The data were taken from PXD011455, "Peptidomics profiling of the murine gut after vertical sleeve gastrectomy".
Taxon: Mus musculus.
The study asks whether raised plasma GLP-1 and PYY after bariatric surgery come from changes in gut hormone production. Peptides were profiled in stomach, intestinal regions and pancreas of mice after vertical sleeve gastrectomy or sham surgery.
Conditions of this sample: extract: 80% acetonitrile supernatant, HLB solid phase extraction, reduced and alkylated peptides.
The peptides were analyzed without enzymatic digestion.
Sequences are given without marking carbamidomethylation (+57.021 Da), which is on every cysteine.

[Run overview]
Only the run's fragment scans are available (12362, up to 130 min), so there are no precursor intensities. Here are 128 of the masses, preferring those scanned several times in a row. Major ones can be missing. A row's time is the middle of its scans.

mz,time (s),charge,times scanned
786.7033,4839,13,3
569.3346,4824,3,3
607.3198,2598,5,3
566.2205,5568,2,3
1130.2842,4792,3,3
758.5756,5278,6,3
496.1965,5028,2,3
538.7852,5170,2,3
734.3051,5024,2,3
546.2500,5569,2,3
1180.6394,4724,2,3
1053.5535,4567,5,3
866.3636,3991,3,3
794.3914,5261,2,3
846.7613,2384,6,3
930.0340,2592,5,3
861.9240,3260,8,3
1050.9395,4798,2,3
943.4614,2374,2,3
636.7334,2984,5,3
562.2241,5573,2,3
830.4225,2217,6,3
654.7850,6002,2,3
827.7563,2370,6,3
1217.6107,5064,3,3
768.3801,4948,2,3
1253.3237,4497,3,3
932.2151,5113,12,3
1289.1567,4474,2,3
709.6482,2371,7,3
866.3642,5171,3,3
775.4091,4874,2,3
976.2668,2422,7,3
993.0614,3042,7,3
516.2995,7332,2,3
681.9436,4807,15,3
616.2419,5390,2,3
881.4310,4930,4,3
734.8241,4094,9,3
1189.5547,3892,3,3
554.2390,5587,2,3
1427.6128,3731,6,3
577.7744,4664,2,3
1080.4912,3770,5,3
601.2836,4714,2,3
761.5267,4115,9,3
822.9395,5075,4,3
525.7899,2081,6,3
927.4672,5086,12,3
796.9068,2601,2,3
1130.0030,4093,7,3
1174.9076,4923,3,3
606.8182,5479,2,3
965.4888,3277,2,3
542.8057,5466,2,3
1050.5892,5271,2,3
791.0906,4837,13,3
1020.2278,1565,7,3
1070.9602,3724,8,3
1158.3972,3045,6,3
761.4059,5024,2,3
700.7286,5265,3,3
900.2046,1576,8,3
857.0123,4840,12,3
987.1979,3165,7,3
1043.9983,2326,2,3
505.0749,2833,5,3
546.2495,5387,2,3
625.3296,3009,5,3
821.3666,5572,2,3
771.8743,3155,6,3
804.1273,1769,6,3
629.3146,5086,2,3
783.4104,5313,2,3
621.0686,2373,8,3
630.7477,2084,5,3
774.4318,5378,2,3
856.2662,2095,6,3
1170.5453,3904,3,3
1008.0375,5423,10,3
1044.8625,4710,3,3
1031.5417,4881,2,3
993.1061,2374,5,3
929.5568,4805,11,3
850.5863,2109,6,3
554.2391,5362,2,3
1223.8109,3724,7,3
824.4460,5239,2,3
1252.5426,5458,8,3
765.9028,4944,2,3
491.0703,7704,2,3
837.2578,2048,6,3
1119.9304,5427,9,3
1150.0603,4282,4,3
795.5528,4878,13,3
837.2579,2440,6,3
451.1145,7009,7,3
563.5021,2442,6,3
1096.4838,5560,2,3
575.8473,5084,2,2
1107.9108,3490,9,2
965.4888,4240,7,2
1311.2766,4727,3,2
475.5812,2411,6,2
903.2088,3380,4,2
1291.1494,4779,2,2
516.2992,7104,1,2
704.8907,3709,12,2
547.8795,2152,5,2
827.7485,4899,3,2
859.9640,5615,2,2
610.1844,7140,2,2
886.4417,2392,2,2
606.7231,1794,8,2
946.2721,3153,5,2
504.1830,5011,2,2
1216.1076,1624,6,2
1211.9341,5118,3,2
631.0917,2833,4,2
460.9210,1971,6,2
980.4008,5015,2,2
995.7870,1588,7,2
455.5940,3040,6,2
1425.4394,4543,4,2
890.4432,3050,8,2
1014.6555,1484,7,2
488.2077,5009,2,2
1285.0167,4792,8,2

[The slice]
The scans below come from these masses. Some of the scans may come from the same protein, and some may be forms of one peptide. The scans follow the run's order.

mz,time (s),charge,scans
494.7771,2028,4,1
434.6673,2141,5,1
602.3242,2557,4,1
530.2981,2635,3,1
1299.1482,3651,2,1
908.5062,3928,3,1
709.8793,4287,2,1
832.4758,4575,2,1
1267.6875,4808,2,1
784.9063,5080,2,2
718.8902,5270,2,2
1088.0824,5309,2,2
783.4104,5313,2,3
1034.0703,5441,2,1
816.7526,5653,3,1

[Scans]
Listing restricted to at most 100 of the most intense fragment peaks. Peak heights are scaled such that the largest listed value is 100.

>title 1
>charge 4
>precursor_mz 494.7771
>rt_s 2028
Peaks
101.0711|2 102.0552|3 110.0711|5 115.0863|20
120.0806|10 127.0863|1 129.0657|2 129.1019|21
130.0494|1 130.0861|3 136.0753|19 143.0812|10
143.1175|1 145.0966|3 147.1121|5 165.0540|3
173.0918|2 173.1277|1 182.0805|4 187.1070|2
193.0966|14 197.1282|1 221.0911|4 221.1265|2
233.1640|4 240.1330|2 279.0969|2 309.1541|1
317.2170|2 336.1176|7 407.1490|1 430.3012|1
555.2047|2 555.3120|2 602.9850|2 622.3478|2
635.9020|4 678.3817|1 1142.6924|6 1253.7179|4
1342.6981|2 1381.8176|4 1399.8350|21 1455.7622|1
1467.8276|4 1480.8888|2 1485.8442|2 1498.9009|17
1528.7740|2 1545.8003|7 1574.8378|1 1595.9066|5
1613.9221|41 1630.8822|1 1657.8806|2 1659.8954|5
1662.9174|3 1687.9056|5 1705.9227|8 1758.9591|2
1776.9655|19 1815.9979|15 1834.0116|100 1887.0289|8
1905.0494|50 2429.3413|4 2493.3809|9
Fragment matches: y1 147.1121, y3 317.2170, y4 430.3012, y10 1142.6924, y11 2+ 635.9020, y12 1399.8350, y13 1498.9009, y14 1613.9221, y16 1834.0116, y17 1905.0494, b2 143.0812, y1-H2O 129.1019, y1-NH3 130.0861, y12-H2O 1381.8176, y13-H2O 1480.8888, y14-H2O 1595.9066, y16-H2O 1815.9979, y17-H2O 1887.0289, b14-H2O 1528.7740, a2 115.0863, int AG-CO 101.0711, int AG 129.0657, int GY-CO 193.0966, int GY 221.0911, int YD 279.0969, int GYD 336.1176, imm. E 102.0552, imm. Y 136.0753
Peptide call: AAGYDVEKNNSRIKLGLK (firm, 99%)
From: Histone H1.4 (H1-4, P43274) (or a close relative)

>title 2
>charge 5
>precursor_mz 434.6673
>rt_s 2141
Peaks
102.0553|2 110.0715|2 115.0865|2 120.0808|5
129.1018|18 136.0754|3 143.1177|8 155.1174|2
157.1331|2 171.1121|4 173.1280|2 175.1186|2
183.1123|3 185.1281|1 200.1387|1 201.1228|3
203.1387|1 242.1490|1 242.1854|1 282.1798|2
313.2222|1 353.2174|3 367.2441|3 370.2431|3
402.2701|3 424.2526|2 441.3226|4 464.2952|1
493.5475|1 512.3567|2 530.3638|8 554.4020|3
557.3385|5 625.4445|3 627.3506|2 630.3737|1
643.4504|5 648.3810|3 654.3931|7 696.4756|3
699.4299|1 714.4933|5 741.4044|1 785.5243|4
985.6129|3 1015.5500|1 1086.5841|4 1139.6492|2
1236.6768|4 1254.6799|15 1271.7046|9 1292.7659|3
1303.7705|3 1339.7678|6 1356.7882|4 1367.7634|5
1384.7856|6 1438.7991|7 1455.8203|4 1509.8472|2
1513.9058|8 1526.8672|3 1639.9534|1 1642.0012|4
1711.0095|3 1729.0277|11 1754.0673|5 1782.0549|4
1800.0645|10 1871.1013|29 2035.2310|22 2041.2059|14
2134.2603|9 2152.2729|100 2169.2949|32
Fragment matches: y2 203.1387, y4 402.2701, y5 530.3638, y6 643.4504, y7 714.4933, y8 785.5243, y15 1513.9058, y16 1642.0012, y17 1729.0277, y18 1800.0645, y19 1871.1013, y21 2041.2059, b2 200.1387, b4 370.2431, b13 1271.7046, b14 1384.7856, b15 1455.8203, b16 1526.8672, b17 1639.9534, y2-H2O 185.1281, y17-H2O 1711.0095, y18-H2O 1782.0549, b2-NH3 183.1123, b3-NH3 282.1798, b4-NH3 353.2174, b5-NH3 424.2526, b13-NH3 1254.6799, b13-H2O 2+ 627.3506, b14-NH3 1367.7634, b15-NH3 1438.7991, b16-NH3 1509.8472, a14 1356.7882, precursor 2169.2949, int AVA 242.1490, int ALK 313.2222, imm. E 102.0553
Peptide call: KAVAASKERSGVSLAALKKALA (firm, 99%)
From: Histone H1.4 (H1-4, P43274) (or a close relative)

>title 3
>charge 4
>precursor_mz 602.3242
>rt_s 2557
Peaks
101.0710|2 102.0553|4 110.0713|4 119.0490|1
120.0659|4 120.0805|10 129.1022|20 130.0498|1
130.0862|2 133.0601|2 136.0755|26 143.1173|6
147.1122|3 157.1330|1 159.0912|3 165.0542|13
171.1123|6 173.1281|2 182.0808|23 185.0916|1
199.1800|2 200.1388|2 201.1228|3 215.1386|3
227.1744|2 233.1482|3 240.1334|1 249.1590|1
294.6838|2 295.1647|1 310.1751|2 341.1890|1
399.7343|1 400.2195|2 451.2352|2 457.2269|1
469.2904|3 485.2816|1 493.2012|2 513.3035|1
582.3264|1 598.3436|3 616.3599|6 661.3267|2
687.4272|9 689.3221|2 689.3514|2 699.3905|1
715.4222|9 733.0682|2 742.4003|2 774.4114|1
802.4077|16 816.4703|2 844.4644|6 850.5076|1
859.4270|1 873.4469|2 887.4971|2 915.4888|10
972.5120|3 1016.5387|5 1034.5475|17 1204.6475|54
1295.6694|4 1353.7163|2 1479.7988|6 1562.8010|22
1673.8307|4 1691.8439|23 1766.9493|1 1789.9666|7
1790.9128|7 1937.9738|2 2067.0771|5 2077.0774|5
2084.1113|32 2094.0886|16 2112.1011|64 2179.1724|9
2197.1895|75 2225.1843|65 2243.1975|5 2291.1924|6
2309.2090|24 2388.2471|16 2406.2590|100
Fragment matches: y1 182.0808, y2 295.1647, y14 1562.8010, y15 1691.8439, y16 1790.9128, y17 1937.9738, y20 2309.2090, b2 185.0916, b3 341.1890, b4 469.2904, b5 616.3599, b6 715.4222, b7 844.4644, b19 2112.1011, b20 2225.1843, b20 3+ 742.4003, y15-H2O 1673.8307, y20-H2O 2291.1924, b5-H2O 598.3436, b15-NH3 1766.9493, b19-H2O 2094.0886, a6 687.4272, a7 816.4703, a19 2084.1113, a20 2197.1895, precursor 2406.2590, imm. E 102.0553, imm. F 120.0805, imm. Y 136.0755, imm. W 159.0912
Peptide call: PSRKFVEGEVVRGRWPGSSLY (good, 90%)
From: Delta(14)-sterol reductase LBR (Lbr, Q3U9G9)

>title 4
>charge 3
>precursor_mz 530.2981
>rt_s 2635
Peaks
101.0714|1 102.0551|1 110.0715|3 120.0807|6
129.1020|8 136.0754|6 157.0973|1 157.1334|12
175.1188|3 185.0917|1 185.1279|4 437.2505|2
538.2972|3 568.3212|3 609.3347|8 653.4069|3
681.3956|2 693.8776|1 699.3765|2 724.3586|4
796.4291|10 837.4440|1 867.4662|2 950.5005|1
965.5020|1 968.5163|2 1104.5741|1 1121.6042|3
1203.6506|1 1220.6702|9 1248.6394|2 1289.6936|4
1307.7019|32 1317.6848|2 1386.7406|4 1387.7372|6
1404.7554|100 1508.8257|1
Fragment matches: y1 175.1188, y3 437.2505, y4 538.2972, y5 609.3347, y6 724.3586, y7 837.4440, y8 965.5020, y9 1121.6042, y10 1220.6702, y11 1307.7019, y12 1404.7554, b2 185.1279, y9-NH3 1104.5741, y10-NH3 1203.6506, y11-H2O 1289.6936, y12-H2O 1386.7406, y12-NH3 1387.7372, y12-H2O 2+ 693.8776, b13-NH3 2+ 699.3765, a2 157.1334, int PS-CO 157.0973, int PS 185.0917, int PSVRQ 568.3212, imm. Q 101.0714, imm. Y 136.0754
Peptide call: ALPSVRQIDATYVR (firm, 99%)
From: Protein phosphatase 1 regulatory subunit 7 (Ppp1r7, Q3UM45)

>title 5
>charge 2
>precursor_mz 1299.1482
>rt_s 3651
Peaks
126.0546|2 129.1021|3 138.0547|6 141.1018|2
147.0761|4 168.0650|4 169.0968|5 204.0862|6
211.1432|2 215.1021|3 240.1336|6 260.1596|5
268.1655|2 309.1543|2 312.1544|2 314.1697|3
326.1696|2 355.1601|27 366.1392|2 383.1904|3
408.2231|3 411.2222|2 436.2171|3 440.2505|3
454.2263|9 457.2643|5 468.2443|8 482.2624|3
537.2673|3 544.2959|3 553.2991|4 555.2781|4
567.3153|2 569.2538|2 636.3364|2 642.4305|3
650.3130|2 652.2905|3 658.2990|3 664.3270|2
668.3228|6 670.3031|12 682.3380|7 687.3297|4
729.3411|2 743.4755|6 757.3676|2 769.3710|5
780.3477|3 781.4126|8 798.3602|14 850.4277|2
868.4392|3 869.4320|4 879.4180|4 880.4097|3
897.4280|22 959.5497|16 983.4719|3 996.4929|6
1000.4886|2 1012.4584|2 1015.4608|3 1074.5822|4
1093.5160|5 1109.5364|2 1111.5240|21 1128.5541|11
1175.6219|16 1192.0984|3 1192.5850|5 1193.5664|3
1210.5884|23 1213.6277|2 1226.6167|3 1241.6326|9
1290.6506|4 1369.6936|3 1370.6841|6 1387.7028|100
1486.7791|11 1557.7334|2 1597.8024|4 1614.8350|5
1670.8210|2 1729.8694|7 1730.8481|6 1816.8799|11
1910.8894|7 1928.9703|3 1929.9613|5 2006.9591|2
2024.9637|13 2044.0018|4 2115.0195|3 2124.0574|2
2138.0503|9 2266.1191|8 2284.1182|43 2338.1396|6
Fragment matches: y1 147.0761, y2 260.1596, y5 642.4305, y6 743.4755, y8 959.5497, y9 1074.5822, y10 1175.6219, y11 1290.6506, y12 1387.7028, y13 1486.7791, y14 1614.8350, y15 1729.8694, y16 1816.8799, y17 1929.9613, y21 2284.1182, y22 2+ 1192.0984, b2 215.1021, b3 314.1697, b4 411.2222, b5 482.2624, b6 553.2991, b7 668.3228, b8 781.4126, b9 868.4392, b10 983.4719, b11 1111.5240, b12 1210.5884, b22 2338.1396, y12-H2O 1369.6936, y12-NH3 1370.6841, y14-NH3 1597.8024, y21-H2O 2266.1191, b7-H2O 650.3130, b9-H2O 850.4277, b11-H2O 1093.5160, b12-H2O 1192.5850, b12-NH3 1193.5664, int PA-CO 141.1018, int PA 169.0968, int PAA 240.1336, int VPA 268.1655, int DVP 312.1544, int PAAD 355.1601, int DVPA 383.1904, int PAADL 468.2443, int PAADLS 555.2781
Peptide call: VDVPAADLSDQVPDTDSETRIILQ (firm, 99%)
From: Complement C3 (C3, P01027)

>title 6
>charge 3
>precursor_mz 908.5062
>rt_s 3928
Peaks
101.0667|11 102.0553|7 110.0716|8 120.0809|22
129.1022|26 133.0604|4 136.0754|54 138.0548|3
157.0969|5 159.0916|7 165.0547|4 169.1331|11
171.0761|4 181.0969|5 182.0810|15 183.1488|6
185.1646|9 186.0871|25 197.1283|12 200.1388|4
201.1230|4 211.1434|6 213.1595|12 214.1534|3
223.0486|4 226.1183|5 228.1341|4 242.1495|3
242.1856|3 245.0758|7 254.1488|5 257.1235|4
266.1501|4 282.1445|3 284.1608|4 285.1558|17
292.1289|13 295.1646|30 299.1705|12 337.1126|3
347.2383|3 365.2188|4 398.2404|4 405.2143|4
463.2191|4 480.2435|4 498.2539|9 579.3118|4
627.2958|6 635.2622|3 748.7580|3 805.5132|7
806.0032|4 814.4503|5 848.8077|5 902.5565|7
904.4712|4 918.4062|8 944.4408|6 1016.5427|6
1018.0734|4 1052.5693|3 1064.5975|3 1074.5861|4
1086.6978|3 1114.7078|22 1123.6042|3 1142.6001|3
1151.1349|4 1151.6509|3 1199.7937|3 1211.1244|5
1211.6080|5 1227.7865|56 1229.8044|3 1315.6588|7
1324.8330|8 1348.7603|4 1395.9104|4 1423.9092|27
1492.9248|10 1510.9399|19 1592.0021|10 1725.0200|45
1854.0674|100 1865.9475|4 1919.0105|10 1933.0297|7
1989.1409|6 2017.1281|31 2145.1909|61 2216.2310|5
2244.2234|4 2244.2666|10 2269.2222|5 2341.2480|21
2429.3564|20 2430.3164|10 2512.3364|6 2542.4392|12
Fragment matches: y1 182.0810, y2 295.1646, y4 480.2435, y5 579.3118, b2 213.1595, b7 902.5565, b9 1114.7078, b10 1227.7865, b11 1324.8330, b12 1423.9092, b13 1510.9399, b14 2+ 805.5132, b15 1725.0200, b16 1854.0674, b17 2017.1281, b18 2145.1909, b19 2244.2666, b20 2+ 1151.1349, b21 2429.3564, b22 2542.4392, y3-H2O 405.2143, y4-NH3 463.2191, b6-NH3 2+ 365.2188, b13-H2O 1492.9248, b14-H2O 1592.0021, b18-NH3 2+ 1064.5975, a2 185.1646, a9 1086.6978, a10 1199.7937, a12 1395.9104, a17 1989.1409, int VG-CO 129.1022, int VG 157.0969, int PV-CO 169.1331, int LP-CO 183.1488, int GQ 186.0871, int PV 197.1283, int QV-CO 200.1388, int LP 211.1434, int QL-CO 214.1534, int QV 228.1341, int QL 242.1495, int LK 242.1856, int DE 245.0758, int PVS-H2O 266.1501, int PVS 284.1608, int QVG 285.1558, int YQ 292.1289, int GQL 299.1705, int VGQL 398.2404, int PVSVD 498.2539, int PVSVDE 627.2958, imm. E 102.0553, imm. Y 136.0754
Peptide call: VLLKEYRVILPVSVDEYQVGQLY (firm, 99%)
From: Phosphatidylinositol transfer protein alpha isoform (Pitpna, P53810)

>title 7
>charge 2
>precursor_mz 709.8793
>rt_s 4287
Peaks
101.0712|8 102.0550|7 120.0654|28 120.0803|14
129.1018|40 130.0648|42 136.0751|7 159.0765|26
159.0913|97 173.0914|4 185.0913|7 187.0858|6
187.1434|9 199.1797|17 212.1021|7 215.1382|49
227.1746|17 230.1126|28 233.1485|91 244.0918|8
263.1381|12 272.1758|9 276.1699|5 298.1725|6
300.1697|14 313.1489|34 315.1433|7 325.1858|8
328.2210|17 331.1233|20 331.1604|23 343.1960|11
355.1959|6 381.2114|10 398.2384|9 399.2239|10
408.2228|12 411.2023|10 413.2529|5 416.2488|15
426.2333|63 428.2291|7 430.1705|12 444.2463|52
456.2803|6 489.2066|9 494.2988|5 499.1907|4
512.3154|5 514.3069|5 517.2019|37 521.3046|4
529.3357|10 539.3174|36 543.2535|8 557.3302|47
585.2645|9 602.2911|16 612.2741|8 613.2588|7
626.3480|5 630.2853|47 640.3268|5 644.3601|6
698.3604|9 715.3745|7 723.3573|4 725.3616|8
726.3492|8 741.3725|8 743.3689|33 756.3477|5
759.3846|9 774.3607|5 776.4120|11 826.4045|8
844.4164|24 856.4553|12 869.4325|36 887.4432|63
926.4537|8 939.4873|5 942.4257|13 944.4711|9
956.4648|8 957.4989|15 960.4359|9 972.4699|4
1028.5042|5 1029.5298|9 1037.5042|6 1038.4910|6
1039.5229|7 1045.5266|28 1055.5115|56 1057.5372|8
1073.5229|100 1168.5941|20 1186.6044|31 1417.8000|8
Fragment matches: y1 120.0654, y2 233.1485, b2 159.0765, b3 230.1126, b4 331.1604, b5 444.2463, b6 557.3302, b7 644.3601, b8 759.3846, b9 887.4432, b10 1073.5229, b11 1186.6044, y1-H2O 102.0550, y2-H2O 215.1382, y3-H2O 328.2210, y4-H2O 514.3069, y7-H2O 844.4164, y8-H2O 957.4989, b3-H2O 212.1021, b4-H2O 313.1489, b5-H2O 426.2333, b6-H2O 539.3174, b7-H2O 626.3480, b8-H2O 741.3725, b9-H2O 869.4325, b10-H2O 1055.5115, b11-H2O 1168.5941, a5 416.2488, a6 529.3357, a10 1045.5266, int AT 173.0914, int LI-CO 199.1797, int LI 227.1746, int DQ 244.0918, int WL-CO 272.1758, int WL 300.1697, int QW 315.1433, int SDQ 331.1233, int GATL 343.1960, int WLL 413.2529, int QWL 428.2291, int DQW 430.1705, int SDQW 517.2019, int DQWL 543.2535, imm. Q 101.0712, imm. W 159.0913
Peptide call: TGATLISDQWLLT (firm, 99%)
From: Haptoglobin (Hp, Q61646)

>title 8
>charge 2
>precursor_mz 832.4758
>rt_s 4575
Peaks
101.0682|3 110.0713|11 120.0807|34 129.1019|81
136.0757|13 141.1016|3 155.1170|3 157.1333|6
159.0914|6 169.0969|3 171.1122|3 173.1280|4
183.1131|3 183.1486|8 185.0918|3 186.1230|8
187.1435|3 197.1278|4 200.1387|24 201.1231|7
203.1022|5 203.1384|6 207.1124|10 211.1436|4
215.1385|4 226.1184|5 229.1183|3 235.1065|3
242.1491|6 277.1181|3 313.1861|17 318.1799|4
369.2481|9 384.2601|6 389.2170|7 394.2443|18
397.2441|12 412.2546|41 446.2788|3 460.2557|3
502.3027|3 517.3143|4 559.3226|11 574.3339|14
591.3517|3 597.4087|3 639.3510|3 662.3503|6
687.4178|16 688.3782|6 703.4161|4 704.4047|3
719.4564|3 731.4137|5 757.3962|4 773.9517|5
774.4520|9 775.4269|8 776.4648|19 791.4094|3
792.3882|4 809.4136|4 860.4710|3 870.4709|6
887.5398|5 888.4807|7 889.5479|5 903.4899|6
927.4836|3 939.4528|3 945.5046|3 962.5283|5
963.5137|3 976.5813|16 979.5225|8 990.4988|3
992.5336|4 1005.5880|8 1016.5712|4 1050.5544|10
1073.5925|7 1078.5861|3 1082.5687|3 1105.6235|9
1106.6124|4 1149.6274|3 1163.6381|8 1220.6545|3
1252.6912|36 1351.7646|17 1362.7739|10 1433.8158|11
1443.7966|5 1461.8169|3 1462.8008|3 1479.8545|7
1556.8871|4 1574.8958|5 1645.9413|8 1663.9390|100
Fragment matches: y2 203.1384, y6 591.3517, y8 776.4648, y9 889.5479, y10 976.5813, y11 1105.6235, y12 1252.6912, y13 1351.7646, y14 1479.8545, b2 185.0918, b3 313.1861, b4 412.2546, b5 559.3226, b8 888.4807, b9 945.5046, b10 1073.5925, b11 1220.6545, b12 2+ 639.3510, b14 1461.8169, b14 2+ 731.4137, b15 1574.8958, y4-H2O 369.2481, b4-H2O 394.2443, b8-H2O 870.4709, b9-H2O 927.4836, b14-H2O 1443.7966, b15-H2O 1556.8871, a4 384.2601, a14 1433.8158, precursor 1663.9390, int GLA 242.1491, int FGL 318.1799, int FGLA 389.2170, int AKVF 446.2788, imm. F 120.0807
Peptide call: [Acetyl]-AAKVFESIGKFGLALA (firm, 99%)
From: Prohibitin 1 (Phb1, P67778)

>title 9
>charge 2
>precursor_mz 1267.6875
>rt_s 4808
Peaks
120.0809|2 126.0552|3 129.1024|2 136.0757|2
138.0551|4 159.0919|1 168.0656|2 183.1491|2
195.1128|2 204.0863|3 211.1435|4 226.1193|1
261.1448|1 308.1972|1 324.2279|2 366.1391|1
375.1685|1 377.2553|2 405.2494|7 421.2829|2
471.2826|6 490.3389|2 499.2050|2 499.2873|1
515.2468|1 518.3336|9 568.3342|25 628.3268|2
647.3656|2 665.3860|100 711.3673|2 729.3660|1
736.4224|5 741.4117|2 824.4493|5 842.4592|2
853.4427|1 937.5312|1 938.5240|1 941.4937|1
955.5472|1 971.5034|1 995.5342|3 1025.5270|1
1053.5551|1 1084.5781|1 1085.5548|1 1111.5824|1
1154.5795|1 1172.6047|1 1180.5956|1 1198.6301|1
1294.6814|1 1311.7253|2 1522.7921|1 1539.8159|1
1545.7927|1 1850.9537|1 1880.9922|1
Fragment matches: y2 261.1448, y4 471.2826, y5 568.3342, y6 665.3860, y7 736.4224, y10 995.5342, b5 499.2873, b6 628.3268, b7 741.4117, b8 842.4592, b9 955.5472, b10 1084.5781, b11 1198.6301, b12 1311.7253, b14 1539.8159, y6-H2O 647.3656, b8-H2O 824.4493, b9-H2O 937.5312, b9-NH3 938.5240, b12-NH3 1294.6814, b14-NH3 1522.7921, int PL-CO 183.1491, int PP 195.1128, int PL 211.1435, int PPL 308.1972, int PLL 324.2279, int PPPL 405.2494, int PPLL 421.2829, int PPPLL 518.3336
Peptide call: ISGLQELTLENLEVTGTAPPPLLE (firm, 99%)
From: Monocyte differentiation antigen CD14 (Cd14, P10810)

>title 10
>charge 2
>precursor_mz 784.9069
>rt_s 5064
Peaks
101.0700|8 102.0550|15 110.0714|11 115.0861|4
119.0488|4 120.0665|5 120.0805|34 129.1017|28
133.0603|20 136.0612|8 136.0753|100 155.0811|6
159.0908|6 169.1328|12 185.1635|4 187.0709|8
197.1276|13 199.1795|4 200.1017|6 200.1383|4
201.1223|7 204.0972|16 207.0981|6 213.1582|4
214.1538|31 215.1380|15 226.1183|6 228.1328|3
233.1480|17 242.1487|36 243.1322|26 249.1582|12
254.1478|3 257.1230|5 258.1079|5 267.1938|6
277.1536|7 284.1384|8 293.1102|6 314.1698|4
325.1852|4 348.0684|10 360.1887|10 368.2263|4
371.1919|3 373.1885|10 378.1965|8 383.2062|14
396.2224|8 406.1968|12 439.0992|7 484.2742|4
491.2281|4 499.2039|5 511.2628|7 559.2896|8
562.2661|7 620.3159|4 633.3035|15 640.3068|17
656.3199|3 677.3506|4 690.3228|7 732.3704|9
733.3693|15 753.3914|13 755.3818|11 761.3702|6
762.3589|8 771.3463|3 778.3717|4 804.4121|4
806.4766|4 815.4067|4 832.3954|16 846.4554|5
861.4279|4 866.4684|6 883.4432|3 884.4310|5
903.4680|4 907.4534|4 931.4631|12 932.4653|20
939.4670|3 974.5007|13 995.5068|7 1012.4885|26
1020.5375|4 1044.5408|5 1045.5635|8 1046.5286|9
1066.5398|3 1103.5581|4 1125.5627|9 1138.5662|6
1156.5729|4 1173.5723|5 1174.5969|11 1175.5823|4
Fragment matches: y1 120.0665, y2 233.1480, y10 1173.5723, b3 200.1017, b5 396.2224, b6 559.2896, b7 690.3228, b8 761.3702, b9 832.3954, b10 931.4631, b11 1044.5408, y1-H2O 102.0550, y2-H2O 215.1380, y3-H2O 378.1965, y5-H2O 620.3159, a2 101.0700, a5 368.2263, a8 733.3693, a10 903.4680, int GAP 226.1183, int AAV 242.1487, int GAPV 325.1852, int PVY 360.1887, int MAAV 373.1885, int LEY 406.1968, int PVYM 491.2281, int PVYMA 562.2661, int PVYMAA 633.3035, imm. Y 136.0753
Peptide call: AGAPVYMAAVLEYLT (firm, 99%)
From: Histone H2A type 2-A (Hist2h2aa1, Q6GSS7) (or a close relative)

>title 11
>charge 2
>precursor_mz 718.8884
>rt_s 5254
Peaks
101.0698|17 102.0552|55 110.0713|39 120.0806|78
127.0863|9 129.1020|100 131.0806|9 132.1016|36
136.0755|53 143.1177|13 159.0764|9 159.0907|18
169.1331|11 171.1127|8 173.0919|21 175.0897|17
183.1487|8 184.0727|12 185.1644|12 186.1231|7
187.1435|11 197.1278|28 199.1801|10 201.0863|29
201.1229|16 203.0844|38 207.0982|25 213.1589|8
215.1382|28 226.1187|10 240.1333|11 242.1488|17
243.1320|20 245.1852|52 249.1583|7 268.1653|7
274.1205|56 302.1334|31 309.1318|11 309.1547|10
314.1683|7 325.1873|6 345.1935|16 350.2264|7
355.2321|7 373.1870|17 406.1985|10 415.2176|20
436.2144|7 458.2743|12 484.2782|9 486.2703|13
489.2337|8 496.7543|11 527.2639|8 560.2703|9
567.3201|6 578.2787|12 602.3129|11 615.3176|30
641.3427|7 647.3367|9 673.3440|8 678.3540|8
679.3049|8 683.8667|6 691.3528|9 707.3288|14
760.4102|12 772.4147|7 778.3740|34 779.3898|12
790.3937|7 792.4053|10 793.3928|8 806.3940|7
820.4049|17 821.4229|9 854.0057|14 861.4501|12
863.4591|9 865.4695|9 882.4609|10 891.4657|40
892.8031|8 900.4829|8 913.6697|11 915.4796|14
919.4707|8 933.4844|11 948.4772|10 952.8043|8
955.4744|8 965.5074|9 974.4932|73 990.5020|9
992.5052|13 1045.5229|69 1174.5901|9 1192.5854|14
Fragment matches: y1 132.1016, y2 245.1852, b2 203.0844, b3 274.1205, b4 373.1870, b5 486.2703, b6 615.3176, b7 778.3740, b8 891.4657, b9 992.5052, b11 1192.5854, y8-H2O 933.4844, b9-H2O 974.4932, b10-H2O 1045.5229, b11-H2O 1174.5901, a2 175.0897, a4 345.1935, a5 458.2743, a8 863.4591, int AAV 242.1488, int TAE 302.1334, int AEI 314.1683, int AAVL 355.2321, int LEY 406.1985, int LTAE 415.2176, imm. E 102.0552, imm. Y 136.0755
Peptide call: MAAVLEYLTAEIL (firm, 99%)
From: Histone H2A type 2-A (Hist2h2aa1, Q6GSS7) (or a close relative)

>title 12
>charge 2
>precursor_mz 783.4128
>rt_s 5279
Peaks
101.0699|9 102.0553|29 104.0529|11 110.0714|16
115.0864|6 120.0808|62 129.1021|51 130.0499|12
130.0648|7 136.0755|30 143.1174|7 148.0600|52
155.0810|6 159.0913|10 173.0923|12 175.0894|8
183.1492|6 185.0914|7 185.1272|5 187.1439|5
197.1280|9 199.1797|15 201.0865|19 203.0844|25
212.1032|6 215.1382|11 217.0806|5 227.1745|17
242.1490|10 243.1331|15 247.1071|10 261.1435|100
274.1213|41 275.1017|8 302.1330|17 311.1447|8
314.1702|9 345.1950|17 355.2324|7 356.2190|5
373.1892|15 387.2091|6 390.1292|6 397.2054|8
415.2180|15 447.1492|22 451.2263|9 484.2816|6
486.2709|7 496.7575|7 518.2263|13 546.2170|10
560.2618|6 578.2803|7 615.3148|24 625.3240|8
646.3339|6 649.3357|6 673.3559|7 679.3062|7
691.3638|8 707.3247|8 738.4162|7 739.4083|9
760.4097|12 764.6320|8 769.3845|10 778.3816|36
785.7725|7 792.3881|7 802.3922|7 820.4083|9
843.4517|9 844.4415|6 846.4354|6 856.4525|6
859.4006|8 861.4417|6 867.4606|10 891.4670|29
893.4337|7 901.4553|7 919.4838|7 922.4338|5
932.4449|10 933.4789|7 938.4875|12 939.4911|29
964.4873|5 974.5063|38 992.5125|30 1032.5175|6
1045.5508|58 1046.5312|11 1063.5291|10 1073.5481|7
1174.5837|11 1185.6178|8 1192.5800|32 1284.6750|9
Against scan 11, the neutral mass is about 129.05 Da heavier. The peaks in common include scan 11's b3, b4, b5, b6, b7, b8, b9 and b11. Moved by the same mass: scan 11's y1 to 261.1435 (y2 here).
Fragment matches: y1 148.0600, y2 261.1435, b2 203.0844, b3 274.1213, b4 373.1892, b5 486.2709, b6 615.3148, b7 778.3816, b8 891.4670, b9 992.5125, b11 1192.5800, y1-H2O 130.0499, y2-H2O 243.1331, y3-H2O 356.2190, y8-H2O 933.4789, b9-H2O 974.5063, b11-H2O 1174.5837, a2 175.0894, a4 345.1950, int TA-H2O 155.0810, int TA 173.0923, int LT-CO 187.1439, int LT-H2O 197.1280, int IL-CO 199.1797, int AE 201.0865, int LT 215.1382, int IL 227.1745, int AAV 242.1490, int TAE 302.1330, int AEI 314.1702, int AAVL 355.2324, int LTAE 415.2180, imm. E 102.0553, imm. M 104.0529, imm. Y 136.0755
Peptide call: MAAVLEYLTAEILE (firm, 99%)
From: Histone H2A type 2-A (Hist2h2aa1, Q6GSS7) (or a close relative)

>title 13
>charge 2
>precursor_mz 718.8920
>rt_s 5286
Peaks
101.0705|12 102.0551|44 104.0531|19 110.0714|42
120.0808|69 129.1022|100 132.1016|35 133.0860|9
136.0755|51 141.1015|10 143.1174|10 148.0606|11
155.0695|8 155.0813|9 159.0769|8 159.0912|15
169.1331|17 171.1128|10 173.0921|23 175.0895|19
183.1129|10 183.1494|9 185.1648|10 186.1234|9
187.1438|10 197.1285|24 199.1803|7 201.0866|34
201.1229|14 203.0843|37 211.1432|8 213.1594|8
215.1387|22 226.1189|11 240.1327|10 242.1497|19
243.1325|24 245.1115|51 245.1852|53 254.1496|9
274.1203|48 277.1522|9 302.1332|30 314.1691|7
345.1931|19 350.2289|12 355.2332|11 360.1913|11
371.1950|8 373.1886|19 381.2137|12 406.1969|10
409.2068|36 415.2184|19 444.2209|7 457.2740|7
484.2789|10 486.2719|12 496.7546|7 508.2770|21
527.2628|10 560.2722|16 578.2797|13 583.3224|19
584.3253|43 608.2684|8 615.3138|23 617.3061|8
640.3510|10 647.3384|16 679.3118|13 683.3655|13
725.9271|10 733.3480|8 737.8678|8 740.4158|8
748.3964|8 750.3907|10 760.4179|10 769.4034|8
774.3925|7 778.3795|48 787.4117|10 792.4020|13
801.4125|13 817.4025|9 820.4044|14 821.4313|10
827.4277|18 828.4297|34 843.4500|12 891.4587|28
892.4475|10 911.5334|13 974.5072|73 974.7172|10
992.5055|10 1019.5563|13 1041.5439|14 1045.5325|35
Same precursor as scan 11. Shared peaks include that scan's b4, b5, b6, b7, b8, b9, y1 and y2.
Fragment matches: y1 132.1016, y2 245.1852, b2 203.0843, b3 274.1203, b4 373.1886, b5 486.2719, b6 615.3138, b7 778.3795, b8 891.4587, b9 992.5055, b10-H2O 1045.5325, a2 175.0895, a4 345.1931, int AAV 242.1497, int TAE 302.1332, int AEI 314.1691, int AAVL 355.2332, int LEY 406.1969, int LTAE 415.2184, imm. E 102.0551, imm. M 104.0531, imm. Y 136.0755
Peptide call: MAAVLEYLTAEIL (firm, 99%)
From: Histone H2A type 2-A (Hist2h2aa1, Q6GSS7) (or a close relative)

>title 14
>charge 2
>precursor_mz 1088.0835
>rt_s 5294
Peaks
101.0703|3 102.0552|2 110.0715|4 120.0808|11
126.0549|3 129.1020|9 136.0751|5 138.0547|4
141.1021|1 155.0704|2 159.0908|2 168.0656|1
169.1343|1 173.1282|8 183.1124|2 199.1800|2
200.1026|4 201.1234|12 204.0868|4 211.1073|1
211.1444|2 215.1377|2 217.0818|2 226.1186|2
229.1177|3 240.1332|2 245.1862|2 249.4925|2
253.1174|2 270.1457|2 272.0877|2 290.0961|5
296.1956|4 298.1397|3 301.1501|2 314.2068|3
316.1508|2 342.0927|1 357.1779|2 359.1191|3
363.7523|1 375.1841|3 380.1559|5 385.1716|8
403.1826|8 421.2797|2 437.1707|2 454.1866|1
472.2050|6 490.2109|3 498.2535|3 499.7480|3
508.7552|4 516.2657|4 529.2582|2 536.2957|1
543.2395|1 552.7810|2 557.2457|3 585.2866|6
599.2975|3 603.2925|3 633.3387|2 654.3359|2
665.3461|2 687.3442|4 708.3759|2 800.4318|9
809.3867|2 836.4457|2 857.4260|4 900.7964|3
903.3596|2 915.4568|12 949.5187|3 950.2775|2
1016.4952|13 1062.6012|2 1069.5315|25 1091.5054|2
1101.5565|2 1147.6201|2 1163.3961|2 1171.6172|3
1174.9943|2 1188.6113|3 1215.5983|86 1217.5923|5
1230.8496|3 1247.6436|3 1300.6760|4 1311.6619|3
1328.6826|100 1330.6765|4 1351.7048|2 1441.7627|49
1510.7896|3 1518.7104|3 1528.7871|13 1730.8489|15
Fragment matches: y2 245.1862, b3 380.1559, b6 687.3442, b7 800.4318, b8 915.4568, b9 1016.4952, b11 1215.5983, b12 1328.6826, b13 1441.7627, b14 1528.7871, b16 1730.8489, y3-H2O 314.2068, b10-H2O 1069.5315, b11-H2O 2+ 599.2975, b12-NH3 1311.6619, b14-H2O 1510.7896, b16-NH3 2+ 857.4260, int LS-CO 173.1282, int LS-H2O 183.1124, int AQ 200.1026, int LS 201.1234, int PL 211.1444, int DT 217.0818, int LD 229.1177, int SSD-H2O 272.0877, int SSD 290.0961, int SDI-H2O 298.1397, int TAQ 301.1501, int SDI 316.1508, int LSSD 403.1826, int PPLL 421.2797, imm. Q 101.0703, imm. E 102.0552, imm. H 110.0715
Peptide call: [Acetyl]-AEHPPLLDTAQILSSDISLL (firm, 99%)
From: Fibronectin type-III domain-containing protein 3A (Fndc3a, Q8BX90)

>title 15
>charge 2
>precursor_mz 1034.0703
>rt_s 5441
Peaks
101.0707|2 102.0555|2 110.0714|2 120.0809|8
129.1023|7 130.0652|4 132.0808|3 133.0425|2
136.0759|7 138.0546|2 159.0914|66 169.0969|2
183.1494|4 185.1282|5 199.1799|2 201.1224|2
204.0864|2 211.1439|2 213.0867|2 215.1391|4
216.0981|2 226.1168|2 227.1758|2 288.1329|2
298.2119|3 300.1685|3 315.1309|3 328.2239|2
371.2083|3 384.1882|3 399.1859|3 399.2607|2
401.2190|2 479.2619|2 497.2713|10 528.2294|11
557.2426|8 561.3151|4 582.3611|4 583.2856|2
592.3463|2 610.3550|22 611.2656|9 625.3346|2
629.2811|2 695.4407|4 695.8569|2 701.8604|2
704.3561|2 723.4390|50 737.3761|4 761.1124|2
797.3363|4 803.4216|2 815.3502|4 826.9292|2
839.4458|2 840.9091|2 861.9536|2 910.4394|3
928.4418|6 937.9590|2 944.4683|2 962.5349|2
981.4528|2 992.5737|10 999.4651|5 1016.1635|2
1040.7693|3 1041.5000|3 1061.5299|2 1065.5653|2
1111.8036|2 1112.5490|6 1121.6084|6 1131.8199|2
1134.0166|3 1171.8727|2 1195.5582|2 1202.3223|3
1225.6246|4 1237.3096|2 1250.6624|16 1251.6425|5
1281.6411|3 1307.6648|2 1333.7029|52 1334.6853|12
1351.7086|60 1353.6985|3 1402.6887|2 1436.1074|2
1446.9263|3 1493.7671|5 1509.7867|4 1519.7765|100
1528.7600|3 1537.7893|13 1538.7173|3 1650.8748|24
Fragment matches: b2 211.1439, b5 497.2713, b6 610.3550, b7 723.4390, b10 992.5737, b11 1121.6084, b12 1250.6624, b13 1351.7086, b14 1537.7893, b15 1650.8748, y1-H2O 102.0555, y2-H2O 215.1391, y3-H2O 328.2239, y4-H2O 399.2607, b5-H2O 479.2619, b6-H2O 592.3463, b13-H2O 1333.7029, b13-NH3 1334.6853, b14-H2O 1519.7765, a2 183.1494, a6 582.3611, a7 695.4407, a14 1509.7867, int PA 169.0969, int LA 185.1282, int II-CO 199.1799, int SQ 216.0981, int II 227.1758, int TW 288.1329, int LAL 298.2119, int WL 300.1685, int WLA 371.2083, int PASQ 384.1882, int PTAE 399.1859, int TWL 401.2190, int PTAEE 528.2294, int PTAEET 629.2811, imm. Q 101.0707, imm. W 159.0914
Peptide call: LPASQIIPTAEETWLALLT (firm, 99%)
From: Carboxypeptidase A1 (Cpa1, Q7TPZ8)

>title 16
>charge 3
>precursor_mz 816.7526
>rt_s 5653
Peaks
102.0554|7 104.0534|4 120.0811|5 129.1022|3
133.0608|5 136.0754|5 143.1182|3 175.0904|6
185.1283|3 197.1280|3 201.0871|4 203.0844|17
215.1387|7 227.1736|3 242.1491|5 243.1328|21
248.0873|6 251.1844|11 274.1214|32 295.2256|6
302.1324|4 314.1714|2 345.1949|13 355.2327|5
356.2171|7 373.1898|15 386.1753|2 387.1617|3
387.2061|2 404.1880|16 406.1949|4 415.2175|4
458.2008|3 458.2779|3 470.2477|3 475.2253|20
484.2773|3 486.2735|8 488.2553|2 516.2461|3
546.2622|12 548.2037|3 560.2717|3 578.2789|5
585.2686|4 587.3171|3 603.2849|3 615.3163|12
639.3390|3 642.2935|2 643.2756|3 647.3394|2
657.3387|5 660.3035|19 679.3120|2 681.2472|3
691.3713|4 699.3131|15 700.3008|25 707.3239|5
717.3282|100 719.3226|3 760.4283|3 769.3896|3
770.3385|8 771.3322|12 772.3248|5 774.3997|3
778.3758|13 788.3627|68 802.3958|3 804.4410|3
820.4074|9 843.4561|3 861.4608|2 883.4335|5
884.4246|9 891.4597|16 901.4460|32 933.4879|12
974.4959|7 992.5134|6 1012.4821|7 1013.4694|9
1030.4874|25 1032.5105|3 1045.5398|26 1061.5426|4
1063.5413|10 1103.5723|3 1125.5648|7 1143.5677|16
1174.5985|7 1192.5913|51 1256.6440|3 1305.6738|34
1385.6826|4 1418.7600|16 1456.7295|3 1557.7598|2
Against scan 12, this peptide measures about 882.42 Da heavier. Recurring here: scan 12's b3, b4, b5, b6, b7, b8, b9 and b11. Moved by the same mass: that scan's y1 to 1030.4874 (y10 here), y2 to 1143.5677 (y11 here).
Fragment matches: y1 133.0608, y2 248.0873, y3 404.1880, y4 475.2253, y5 546.2622, y6 660.3035, y7 717.3282, y8 788.3627, y9 901.4460, y10 1030.4874, y11 1143.5677, y12 1256.6440, y14 1456.7295, b2 203.0844, b3 274.1214, b4 373.1898, b5 486.2735, b6 615.3163, b7 778.3758, b8 891.4597, b9 992.5134, b10 1063.5413, b11 1192.5913, b12 1305.6738, b13 1418.7600, y3-H2O 386.1753, y3-NH3 387.1617, y4-NH3 458.2008, y6-H2O 642.2935, y6-NH3 643.2756, y7-H2O 699.3131, y7-NH3 700.3008, y8-NH3 771.3322, y9-H2O 883.4335, y9-NH3 884.4246, y10-H2O 1012.4821, y10-NH3 1013.4694, y11-H2O 1125.5648, b9-H2O 974.4959, b10-H2O 1045.5398, a2 175.0904, a4 345.1949, a5 458.2779, a6 587.3171, int LA 185.1283, int LT-H2O 197.1280, int AE 201.0871, int LT 215.1387, int IL 227.1736, int AAV 242.1491, int LE 243.1328, int TAE 302.1324, int AEI 314.1714, int AAVL 355.2327, int EIL 356.2171, int LEY 406.1949, int LTAE 415.2175, imm. E 102.0554, imm. M 104.0534, imm. Y 136.0754
Peptide call: MAAVLEYLTAEILELAGNAARDN (firm, 99%)
From: Histone H2A type 2-A (Hist2h2aa1, Q6GSS7) (or a close relative)

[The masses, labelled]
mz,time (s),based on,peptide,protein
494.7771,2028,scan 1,AAGYDVEKNNSRIKLGLK,H1-4 (or a close relative)
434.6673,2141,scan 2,KAVAASKERSGVSLAALKKALA,H1-4 (or a close relative)
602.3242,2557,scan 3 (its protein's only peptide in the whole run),PSRKFVEGEVVRGRWPGSSLY,Lbr (rests on one peptide)
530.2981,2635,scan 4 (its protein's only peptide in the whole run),ALPSVRQIDATYVR,Ppp1r7 (rests on one peptide)
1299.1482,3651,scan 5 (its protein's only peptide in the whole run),VDVPAADLSDQVPDTDSETRIILQ,C3 (rests on one peptide)
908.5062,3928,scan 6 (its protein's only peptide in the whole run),VLLKEYRVILPVSVDEYQVGQLY,Pitpna (rests on one peptide)
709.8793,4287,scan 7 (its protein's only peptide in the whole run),TGATLISDQWLLT,Hp (rests on one peptide)
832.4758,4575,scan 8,[Acetyl]-AAKVFESIGKFGLALA,Phb1
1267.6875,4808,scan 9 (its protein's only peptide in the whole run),ISGLQELTLENLEVTGTAPPPLLE,Cd14 (rests on one peptide)
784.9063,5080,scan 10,AGAPVYMAAVLEYLT,Hist2h2aa1 (or a close relative)
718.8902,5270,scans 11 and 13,MAAVLEYLTAEIL,Hist2h2aa1 (or a close relative)
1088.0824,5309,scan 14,[Acetyl]-AEHPPLLDTAQILSSDISLL,Fndc3a
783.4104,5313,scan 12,MAAVLEYLTAEILE,Hist2h2aa1 (or a close relative)
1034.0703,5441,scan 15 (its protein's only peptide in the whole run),LPASQIIPTAEETWLALLT,Cpa1 (rests on one peptide)
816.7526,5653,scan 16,MAAVLEYLTAEILELAGNAARDN,Hist2h2aa1 (or a close relative)

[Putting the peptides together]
- Scans 1 and 2: 2 peptides of Histone H1.4 (H1-4, P43274). These scans cover residues 46-85 of its 219 residues. Each could also come from a close relative.
- Scans 10, 11, 12, 13 and 16: 4 peptides of Histone H2A type 2-A (Hist2h2aa1, Q6GSS7). These scans cover residues 46-74 of its 130 residues. Each could also come from a close relative.